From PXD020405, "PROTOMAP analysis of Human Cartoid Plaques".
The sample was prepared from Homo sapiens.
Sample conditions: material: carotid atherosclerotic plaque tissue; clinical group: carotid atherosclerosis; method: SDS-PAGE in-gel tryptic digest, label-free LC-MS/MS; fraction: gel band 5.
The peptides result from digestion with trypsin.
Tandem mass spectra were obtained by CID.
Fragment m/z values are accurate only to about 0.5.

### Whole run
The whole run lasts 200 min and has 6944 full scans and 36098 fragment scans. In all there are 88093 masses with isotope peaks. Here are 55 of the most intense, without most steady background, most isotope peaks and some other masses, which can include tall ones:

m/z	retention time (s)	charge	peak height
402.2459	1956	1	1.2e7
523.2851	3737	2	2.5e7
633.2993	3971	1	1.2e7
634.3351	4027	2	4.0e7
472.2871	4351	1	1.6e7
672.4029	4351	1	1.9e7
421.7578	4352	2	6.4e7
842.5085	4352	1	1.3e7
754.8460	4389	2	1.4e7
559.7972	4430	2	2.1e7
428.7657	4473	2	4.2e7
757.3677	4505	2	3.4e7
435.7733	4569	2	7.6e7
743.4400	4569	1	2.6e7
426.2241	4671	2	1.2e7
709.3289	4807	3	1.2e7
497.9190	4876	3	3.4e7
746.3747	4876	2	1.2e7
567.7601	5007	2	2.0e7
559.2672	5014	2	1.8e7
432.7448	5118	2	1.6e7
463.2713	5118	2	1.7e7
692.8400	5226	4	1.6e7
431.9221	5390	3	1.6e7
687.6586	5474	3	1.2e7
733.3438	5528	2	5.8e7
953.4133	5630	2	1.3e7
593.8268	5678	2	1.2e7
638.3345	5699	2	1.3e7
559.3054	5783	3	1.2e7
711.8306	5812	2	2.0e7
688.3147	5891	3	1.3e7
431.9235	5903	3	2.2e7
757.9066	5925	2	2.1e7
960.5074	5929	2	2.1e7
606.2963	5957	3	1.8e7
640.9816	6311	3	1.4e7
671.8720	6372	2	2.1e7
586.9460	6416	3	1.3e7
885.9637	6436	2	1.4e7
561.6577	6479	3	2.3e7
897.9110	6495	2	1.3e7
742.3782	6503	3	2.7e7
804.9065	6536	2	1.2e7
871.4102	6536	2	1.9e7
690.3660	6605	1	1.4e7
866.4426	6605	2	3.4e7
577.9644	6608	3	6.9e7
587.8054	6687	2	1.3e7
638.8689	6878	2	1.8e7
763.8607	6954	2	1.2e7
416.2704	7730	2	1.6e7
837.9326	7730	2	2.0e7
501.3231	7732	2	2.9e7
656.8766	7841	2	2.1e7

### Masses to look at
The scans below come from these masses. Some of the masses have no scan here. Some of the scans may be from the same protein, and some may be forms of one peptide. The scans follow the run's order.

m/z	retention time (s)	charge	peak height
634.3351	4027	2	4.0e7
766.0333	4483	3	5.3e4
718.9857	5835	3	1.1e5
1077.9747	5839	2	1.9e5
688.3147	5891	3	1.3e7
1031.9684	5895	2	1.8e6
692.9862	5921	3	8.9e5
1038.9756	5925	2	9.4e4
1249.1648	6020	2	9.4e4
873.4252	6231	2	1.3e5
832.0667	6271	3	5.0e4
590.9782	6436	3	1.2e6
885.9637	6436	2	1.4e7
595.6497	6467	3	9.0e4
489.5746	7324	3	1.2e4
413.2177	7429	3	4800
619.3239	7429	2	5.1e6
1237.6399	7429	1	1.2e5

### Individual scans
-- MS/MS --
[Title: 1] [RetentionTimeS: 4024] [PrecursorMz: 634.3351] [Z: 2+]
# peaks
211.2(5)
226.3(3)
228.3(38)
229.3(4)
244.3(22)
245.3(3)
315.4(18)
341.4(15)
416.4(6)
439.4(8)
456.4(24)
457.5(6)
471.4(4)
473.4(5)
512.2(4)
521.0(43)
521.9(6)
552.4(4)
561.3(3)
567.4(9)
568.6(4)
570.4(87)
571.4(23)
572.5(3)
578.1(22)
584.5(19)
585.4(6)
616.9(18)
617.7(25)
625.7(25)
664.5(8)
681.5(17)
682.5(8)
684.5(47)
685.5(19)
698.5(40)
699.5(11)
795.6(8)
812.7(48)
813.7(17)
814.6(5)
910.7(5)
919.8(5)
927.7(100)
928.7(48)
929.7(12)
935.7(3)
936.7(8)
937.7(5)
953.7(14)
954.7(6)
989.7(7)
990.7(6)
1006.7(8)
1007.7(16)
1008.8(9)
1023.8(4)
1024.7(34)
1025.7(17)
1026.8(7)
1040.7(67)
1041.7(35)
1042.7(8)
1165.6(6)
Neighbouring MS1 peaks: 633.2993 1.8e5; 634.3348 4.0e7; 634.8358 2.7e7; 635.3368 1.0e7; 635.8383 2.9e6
Matched peaks: none
Best hit: none found

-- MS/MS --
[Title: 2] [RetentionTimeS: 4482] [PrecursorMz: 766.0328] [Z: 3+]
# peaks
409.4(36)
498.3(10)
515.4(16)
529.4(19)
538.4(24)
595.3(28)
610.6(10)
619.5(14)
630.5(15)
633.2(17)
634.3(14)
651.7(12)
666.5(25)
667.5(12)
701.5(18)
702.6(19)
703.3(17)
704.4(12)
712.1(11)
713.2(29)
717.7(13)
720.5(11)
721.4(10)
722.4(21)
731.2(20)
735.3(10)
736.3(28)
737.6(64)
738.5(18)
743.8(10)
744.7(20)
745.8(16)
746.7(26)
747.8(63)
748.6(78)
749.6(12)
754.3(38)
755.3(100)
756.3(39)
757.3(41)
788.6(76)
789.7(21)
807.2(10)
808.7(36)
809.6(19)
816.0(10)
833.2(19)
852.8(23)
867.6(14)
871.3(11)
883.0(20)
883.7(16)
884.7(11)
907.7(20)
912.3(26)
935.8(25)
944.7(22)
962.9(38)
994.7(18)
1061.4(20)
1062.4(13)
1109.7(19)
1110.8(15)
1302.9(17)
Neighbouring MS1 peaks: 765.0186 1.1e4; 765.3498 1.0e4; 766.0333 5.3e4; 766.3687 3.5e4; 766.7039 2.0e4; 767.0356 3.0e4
Matched peaks: y12^2 (755.3); b8 (788.6); y6 (737.6); y3 (409.4); y7 (808.7); y5 (666.5); b17-H2O^2 (935.8); y4 (538.4); b17^2 (944.7); b8 13C (789.7); y7 13C (809.6); y9 (1109.7); y8 (994.7); y6 13C (738.5); b12 (1302.9); b6 (630.5); y9 13C (1110.8); y10^2 (619.5); b9-H2O (867.6); y5 13C (667.5); y6-NH3 (720.5); b15-H2O^2 (807.2); b15^2 (816.0)
Best hit: RATTVTGTPC[Propionamide]QDWAAQEPHR (0.70) / other (0.30)
Source protein: Plasminogen (PLG, P00747), if the peptide is right

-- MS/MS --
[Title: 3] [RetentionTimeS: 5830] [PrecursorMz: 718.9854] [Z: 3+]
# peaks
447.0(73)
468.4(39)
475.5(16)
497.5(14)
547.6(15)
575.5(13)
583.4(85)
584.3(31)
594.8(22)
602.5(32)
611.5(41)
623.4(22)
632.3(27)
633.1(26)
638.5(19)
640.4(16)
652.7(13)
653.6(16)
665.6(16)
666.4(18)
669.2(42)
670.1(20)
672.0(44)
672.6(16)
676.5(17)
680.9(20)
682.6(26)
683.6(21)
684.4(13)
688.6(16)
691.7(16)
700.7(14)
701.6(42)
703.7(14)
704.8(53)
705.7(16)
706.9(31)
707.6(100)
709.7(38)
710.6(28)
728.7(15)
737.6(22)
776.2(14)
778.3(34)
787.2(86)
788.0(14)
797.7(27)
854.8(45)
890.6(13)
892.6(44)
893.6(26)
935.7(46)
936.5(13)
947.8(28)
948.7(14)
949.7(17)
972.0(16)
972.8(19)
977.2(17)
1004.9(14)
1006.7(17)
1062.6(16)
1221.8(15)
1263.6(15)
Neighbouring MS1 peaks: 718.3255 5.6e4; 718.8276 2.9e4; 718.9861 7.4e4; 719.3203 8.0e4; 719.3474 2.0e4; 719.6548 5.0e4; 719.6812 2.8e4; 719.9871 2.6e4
Matched peaks: b17^2 (787.2); y4 (583.4); y7^2 (447.0); y7 (892.6); b15-H2O^2 (672.0); b7 (602.5); y4 13C (584.3); b10 (947.8); y7 13C (893.6); y5 (682.6); b16^2 (737.6); y8 (949.7); y9 (1006.7); y8^2 (475.5); y5-NH3 (665.6); b11 (1062.6); y10^2 (547.6); b14 (1263.6); b16-H2O^2 (728.7); b10 13C (948.7); b6-H2O (497.5); b12^2 (575.5); b9 (890.6)
Best hit: LAGGTDSC[Carbamidomethyl]QGDSGGPLVC[Carbamidomethyl]FEK (0.90)
Source protein: Plasminogen (PLG, P00747)

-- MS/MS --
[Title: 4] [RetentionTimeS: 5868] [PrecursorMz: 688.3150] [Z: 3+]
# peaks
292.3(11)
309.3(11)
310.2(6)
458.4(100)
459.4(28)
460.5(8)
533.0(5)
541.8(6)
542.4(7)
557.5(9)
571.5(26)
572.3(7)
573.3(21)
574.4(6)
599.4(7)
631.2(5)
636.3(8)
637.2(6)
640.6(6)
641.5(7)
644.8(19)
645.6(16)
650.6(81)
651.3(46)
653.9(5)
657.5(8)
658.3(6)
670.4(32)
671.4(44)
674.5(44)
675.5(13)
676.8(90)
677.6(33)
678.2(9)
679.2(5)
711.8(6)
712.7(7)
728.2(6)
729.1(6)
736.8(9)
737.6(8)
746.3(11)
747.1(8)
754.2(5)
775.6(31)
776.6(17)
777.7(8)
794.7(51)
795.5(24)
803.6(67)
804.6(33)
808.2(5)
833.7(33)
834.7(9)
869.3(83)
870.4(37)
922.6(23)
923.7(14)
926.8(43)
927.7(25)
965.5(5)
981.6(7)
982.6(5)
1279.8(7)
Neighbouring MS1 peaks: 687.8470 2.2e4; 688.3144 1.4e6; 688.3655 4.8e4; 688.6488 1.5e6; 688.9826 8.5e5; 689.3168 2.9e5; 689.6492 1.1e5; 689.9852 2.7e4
Matched peaks: y4 (458.4); y15^2 (869.3); y17^3 (650.6); b14^2 (803.6); y6 (674.5); y16^2 (926.8); y14^2 (833.7); y7 (775.6); y4 13C (459.4); b10^2 (571.5); y8 (922.6); y5 (573.3); y7 13C (776.6); y8 13C (923.7); y6 13C (675.5); b3-H2O (309.3); b13^2 (746.3); y6-NH3 (657.5); b6 (641.5); b9 (981.6); y12^2 (711.8); y9^2 (541.8); y5 13C (574.4); y9-H2O^2 (533.0); b9 13C (982.6)
Best hit: NPDADKGPWC[Carbamidomethyl]FTTDPSVR (0.99)
Source protein: Plasminogen (PLG, P00747)

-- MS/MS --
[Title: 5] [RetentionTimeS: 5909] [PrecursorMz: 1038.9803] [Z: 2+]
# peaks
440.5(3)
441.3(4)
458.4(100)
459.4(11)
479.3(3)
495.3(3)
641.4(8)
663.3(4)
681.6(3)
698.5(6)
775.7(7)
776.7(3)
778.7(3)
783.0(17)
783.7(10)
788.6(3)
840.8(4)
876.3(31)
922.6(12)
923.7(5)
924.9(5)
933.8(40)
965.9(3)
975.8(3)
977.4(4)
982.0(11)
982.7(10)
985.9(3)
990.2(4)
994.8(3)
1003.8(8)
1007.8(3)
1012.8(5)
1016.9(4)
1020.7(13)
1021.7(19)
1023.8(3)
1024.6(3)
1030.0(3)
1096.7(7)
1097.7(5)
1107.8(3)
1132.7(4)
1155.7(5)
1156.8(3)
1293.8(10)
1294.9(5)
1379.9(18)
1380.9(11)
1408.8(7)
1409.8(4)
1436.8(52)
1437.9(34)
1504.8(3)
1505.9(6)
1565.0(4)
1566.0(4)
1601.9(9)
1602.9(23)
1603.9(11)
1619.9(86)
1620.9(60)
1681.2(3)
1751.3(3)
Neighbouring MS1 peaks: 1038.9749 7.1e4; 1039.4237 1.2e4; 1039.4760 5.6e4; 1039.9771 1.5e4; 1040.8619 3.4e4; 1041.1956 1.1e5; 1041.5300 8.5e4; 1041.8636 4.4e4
Against scan 4, this peptide measures about 14.02 Da heavier. The peaks in common include that scan's b6, y4 and y8. Moved by the same mass, divided by the ion's charge: scan 4's y15^2 to 876.3, y16^2 to 933.8.
Matched peaks: y4 (458.4); b14 (1619.9); b14 13C (1620.9); y12 (1436.8); y16^2 (933.8); y12 13C (1437.9); y15^2 (876.3); b14-NH3 (1602.9); y11 (1379.9); y13^2 (783.0); y8 (922.6); b14-NH3 13C (1603.9); y4 13C (459.4); y11 13C (1380.9); y17^2 (982.0); b14-H2O (1601.9); b6 (641.4); y9 (1096.7); b7 (698.5); b10 (1155.7); y8 13C (923.7); y9 13C (1097.7); y13 (1565.0); y13 13C (1566.0); y4-NH3 (441.3); y4-H2O (440.5); b13 (1504.8); b10 13C (1156.8); b5-H2O (495.3)
Best hit: NPDADKGPWC[Propionamide]FTTDPSVR (0.90)
Source protein: Plasminogen (PLG, P00747)

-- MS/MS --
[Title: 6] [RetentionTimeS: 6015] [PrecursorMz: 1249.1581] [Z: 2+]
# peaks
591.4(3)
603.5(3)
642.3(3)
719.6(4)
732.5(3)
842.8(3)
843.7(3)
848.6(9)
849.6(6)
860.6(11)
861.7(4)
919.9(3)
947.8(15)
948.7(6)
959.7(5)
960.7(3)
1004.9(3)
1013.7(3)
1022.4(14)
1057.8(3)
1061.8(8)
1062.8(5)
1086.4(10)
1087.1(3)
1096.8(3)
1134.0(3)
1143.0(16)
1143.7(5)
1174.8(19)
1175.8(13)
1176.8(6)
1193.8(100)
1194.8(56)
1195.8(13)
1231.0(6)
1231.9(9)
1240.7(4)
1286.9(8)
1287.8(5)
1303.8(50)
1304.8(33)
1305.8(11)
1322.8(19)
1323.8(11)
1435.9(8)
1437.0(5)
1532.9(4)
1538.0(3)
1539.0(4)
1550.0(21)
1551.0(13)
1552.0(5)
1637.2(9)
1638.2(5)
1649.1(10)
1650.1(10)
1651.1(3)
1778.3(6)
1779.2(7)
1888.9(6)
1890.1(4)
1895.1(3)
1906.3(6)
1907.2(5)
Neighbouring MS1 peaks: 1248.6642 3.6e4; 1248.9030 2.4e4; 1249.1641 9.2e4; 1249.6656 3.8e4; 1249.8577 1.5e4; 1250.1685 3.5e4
Matched peaks: y10 (1193.8); y10 13C (1194.8); y11 (1322.8); b9 (947.8); y13 (1551.0); y11 13C (1323.8); y7 (860.6); b8 (848.6); b12-H2O (1286.9); y12 (1435.9); y15 (1779.2); b9 13C (948.7); b8 13C (849.6); y8 (959.7); y12 13C (1437.0); y13 13C (1552.0); b7 (719.6); y13-H2O (1532.9); y7 13C (861.7); y16-NH3 (1890.1); b14 (1539.0); y5 (603.5); b17 (1895.1); y8 13C (960.7); y17-H2O^2 (1013.7); y6 (732.5); b6 (591.4); y9 (1096.8)
Best hit: VILGAHQEVN[Deamidated]LEPHVQEIEVSR (0.60) / VILGAHQ[Deamidated]EVNLEPHVQEIEVSR (0.20) / other (0.20)
The peaks do not settle the modification site.
Source protein: Plasminogen (PLG, P00747), if the peptide is right

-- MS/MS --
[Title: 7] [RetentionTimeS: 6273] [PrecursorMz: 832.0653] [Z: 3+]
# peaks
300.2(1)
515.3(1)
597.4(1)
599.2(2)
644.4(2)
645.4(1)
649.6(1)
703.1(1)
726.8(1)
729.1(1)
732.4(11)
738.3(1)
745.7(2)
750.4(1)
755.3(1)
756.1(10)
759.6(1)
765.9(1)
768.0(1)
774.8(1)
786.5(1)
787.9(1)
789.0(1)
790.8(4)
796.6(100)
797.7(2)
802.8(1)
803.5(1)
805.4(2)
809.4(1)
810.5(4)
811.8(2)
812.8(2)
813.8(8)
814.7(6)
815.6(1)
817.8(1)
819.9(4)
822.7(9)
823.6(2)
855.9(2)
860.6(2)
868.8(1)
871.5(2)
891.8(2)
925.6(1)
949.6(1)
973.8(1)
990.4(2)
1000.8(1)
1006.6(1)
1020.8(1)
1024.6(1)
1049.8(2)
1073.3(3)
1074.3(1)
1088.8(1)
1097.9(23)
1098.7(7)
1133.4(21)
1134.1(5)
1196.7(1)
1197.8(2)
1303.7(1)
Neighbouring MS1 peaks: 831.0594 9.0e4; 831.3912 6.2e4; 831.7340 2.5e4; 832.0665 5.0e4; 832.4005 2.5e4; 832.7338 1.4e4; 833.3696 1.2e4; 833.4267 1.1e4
Matched peaks: y20^2 (1097.9); y21^2 (1133.4); y20^3 (732.4); y16^2 (891.8); b15^2 (811.8)
Best hit: VEAPSLDVHM[Oxidation]DSPDINIEGPDVK as its M+1 isotope (0.45) / VEAPSLDVHM[Oxidation]DSPDIN[Deamidated]IEGPDVK (0.15) / other (0.40)
The extra dalton could be deamidation or an isotope peak.
Source protein: Neuroblast differentiation-associated protein AHNAK (AHNAK, Q09666), if the peptide is right

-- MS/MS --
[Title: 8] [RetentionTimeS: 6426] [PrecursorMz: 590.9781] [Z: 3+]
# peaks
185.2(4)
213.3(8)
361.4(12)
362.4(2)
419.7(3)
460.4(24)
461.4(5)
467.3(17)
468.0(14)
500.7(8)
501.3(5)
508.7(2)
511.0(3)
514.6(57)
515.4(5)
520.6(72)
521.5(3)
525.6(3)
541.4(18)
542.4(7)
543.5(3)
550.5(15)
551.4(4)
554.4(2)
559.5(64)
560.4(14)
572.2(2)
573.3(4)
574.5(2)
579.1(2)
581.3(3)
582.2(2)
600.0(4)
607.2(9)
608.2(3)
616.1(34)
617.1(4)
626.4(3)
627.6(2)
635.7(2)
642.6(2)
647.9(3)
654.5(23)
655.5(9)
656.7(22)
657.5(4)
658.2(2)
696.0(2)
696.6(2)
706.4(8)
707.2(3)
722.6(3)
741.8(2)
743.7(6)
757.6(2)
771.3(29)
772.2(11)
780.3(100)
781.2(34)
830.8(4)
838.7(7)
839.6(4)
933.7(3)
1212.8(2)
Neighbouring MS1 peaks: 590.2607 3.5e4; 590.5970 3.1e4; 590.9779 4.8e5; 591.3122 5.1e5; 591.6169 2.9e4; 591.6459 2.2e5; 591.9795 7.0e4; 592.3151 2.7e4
Matched peaks: y14^2 (780.3); y5 or y10^2 (559.5); y11^2 (616.1); y14-H2O^2 (771.3); y4 (460.4); b6 (654.5); b12^2 (656.7); b5 (541.4); y8^2 (467.3); y10-H2O^2 (550.5); y3 (361.4); b11^2 or y11-H2O^2 (607.2); b6 13C (655.5); b13^2 (706.4); b2 (213.3); b8 (838.7); b5 13C (542.4); y4 13C (461.4); b8 13C (839.6); a2 (185.2); y8 (933.7); y9^2 (511.0); b10^2 (525.6); y12^2 (696.0); y3 13C (362.4)
Best hit: VIPAC[Carbamidomethyl]LPSPNYVVADR (0.99)
Source protein: Plasminogen (PLG, P00747)

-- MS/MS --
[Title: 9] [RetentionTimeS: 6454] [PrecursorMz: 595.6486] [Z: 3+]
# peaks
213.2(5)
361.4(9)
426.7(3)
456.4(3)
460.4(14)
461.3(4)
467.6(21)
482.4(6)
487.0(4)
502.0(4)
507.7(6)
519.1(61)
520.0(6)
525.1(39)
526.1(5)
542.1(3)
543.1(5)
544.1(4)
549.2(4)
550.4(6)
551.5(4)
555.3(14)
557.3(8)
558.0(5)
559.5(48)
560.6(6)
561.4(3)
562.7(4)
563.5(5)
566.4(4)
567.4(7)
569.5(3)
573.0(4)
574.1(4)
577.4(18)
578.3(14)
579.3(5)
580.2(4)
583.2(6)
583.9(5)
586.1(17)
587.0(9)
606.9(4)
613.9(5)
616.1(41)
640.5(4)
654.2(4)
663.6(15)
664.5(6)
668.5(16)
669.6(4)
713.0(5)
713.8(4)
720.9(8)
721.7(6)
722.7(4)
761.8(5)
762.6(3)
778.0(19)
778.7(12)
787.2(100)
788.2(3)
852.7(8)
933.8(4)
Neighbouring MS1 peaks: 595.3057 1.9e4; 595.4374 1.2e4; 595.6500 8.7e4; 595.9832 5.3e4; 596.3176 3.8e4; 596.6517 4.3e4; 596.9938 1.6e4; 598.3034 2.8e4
Against scan 8, this peptide measures about 14.01 Da heavier. Recurring here: scan 8's b2, y3, y4, y8, y8^2 and y11^2. Shifted by that mass, divided by the ion's charge: scan 8's b6 to 668.5, b8 to 852.7, b12^2 to 663.6, b13^2 to 713.0, y14^2 to 787.2.
Matched peaks: y14^2 (787.2); y5 (559.5); y11^2 (616.1); y8^2 (467.6); y14-H2O^2 (778.0); b6 (668.5); b12^2 (663.6); y4 (460.4); y3 (361.4); b8 (852.7); y5 13C (560.6); b11^2 (613.9); b2 (213.2); b13^2 (713.0); b6 13C (669.6); y4 13C (461.3); y8 (933.8)
Best hit: VIPAC[Propionamide]LPSPNYVVADR (0.70) / other (0.30)
Source protein: Plasminogen (PLG, P00747), if the peptide is right

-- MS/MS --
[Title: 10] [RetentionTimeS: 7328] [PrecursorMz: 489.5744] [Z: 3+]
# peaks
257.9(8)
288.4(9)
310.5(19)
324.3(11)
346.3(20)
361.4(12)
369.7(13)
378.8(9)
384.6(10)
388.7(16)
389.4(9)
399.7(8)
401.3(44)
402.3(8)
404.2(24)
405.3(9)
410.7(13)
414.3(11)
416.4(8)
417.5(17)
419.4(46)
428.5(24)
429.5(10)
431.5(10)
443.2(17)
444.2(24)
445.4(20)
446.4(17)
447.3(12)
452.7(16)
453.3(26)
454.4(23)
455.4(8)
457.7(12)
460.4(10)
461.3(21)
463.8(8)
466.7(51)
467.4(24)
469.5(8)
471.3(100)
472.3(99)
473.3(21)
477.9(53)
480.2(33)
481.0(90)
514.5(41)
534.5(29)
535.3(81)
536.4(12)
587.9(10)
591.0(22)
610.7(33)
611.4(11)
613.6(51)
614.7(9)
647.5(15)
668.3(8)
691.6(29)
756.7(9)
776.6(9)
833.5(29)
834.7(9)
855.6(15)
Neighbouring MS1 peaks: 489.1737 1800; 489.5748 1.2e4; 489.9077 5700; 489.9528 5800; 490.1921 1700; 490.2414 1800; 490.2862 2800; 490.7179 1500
Matched peaks: y4 (535.3); b8^2 (466.7); b10^2 (610.7); b4 (534.5); b7 (833.5); y3 (404.2); y6^2 (346.3); b7^2 (417.5); b6^2 (388.7); b5 (647.5); y7^2 (410.7); y4 13C (536.4); b6 (776.6); y3 13C (405.3); b11^2 (668.3)
Best hit: FVTWIEGVMRN[Deamidated]N (0.70) / FVTWIEGVMRNN[Deamidated] (0.25)
The peaks do not settle the modification site.
Source protein: Plasminogen (PLG, P00747)

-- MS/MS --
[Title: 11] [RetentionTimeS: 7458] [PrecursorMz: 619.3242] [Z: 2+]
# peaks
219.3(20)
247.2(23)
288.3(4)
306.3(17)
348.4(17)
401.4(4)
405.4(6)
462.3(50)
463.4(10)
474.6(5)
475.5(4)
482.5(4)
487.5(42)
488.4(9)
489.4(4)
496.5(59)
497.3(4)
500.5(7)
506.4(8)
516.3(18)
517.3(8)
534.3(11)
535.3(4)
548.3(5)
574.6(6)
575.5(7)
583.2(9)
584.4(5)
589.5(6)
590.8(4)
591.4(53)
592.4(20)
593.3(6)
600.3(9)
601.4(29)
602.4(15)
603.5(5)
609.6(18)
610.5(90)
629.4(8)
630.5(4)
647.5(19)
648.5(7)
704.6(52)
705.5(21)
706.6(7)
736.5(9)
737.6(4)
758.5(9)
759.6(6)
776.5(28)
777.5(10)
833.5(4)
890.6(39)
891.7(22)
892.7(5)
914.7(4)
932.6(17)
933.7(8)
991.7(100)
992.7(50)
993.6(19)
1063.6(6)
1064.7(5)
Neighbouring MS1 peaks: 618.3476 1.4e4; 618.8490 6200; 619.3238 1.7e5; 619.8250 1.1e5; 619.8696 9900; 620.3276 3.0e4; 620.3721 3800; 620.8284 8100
Matched peaks: y8 (991.7); prec-H2O^2 (610.5); y8^2 (496.5); y5 (591.4); y6 (704.6); y8 13C (992.7); y4 (462.3); y8-H2O^2 (487.5); y7 (890.6); b6 (776.5); b2 (247.2); y7 13C (891.7); y6 13C (705.5); a2 (219.3); y5 13C (592.4); b5 (647.5); b4-H2O (516.3); b8 (932.6); y2 (306.3); b3 (348.4); b4 (534.3); b6 13C (777.5); y4 13C (463.4); b6-H2O (758.5); a4 (506.4); b4-H2O 13C (517.3); b5-H2O (629.4); b8 13C (933.7); b5 13C (648.5); y3 (405.4); b9 (1063.6); y2-H2O (288.3); b4 13C (535.3); b7 (833.5); b8-H2O (914.7)
Best hit: FVTWIEGVMR (0.99)
Source protein: Plasminogen (PLG, P00747)

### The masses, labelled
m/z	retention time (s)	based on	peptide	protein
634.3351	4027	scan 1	no label	-
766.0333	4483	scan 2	RATTVTGTPC[Propionamide]QDWAAQEPHR (uncertain)	PLG, if the peptide is right
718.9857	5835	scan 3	LAGGTDSC[Carbamidomethyl]QGDSGGPLVC[Carbamidomethyl]FEK	PLG
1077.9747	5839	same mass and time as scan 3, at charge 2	LAGGTDSC[Carbamidomethyl]QGDSGGPLVC[Carbamidomethyl]FEK	PLG
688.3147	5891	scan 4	NPDADKGPWC[Carbamidomethyl]FTTDPSVR	PLG
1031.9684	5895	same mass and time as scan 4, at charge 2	NPDADKGPWC[Carbamidomethyl]FTTDPSVR	PLG
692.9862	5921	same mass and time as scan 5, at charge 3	NPDADKGPWC[Propionamide]FTTDPSVR	PLG
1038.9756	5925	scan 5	NPDADKGPWC[Propionamide]FTTDPSVR	PLG
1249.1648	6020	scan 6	VILGAHQEVN[Deamidated]LEPHVQEIEVSR (uncertain)	PLG, if the peptide is right
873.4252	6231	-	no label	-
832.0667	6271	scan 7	VEAPSLDVHM[Oxidation]DSPDINIEGPDVK as its M+1 isotope (only a guess)	AHNAK, if the peptide is right
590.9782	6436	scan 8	VIPAC[Carbamidomethyl]LPSPNYVVADR	PLG
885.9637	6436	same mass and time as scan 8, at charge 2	VIPAC[Carbamidomethyl]LPSPNYVVADR	PLG
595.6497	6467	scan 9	VIPAC[Propionamide]LPSPNYVVADR (uncertain)	PLG, if the peptide is right
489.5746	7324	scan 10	FVTWIEGVMRN[Deamidated]N (site uncertain)	PLG
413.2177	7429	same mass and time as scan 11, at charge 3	FVTWIEGVMR	PLG
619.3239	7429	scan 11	FVTWIEGVMR	PLG
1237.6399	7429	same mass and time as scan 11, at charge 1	FVTWIEGVMR	PLG

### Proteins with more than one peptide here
- Scans 3, 4, 5, 8, 10 and 11: 5 peptides of Plasminogen (PLG, P00747). These scans cover residues 428-445, 681-696, 749-769 and 799-810 of its 810 residues. Scans 2, 6 and 9 may belong here too.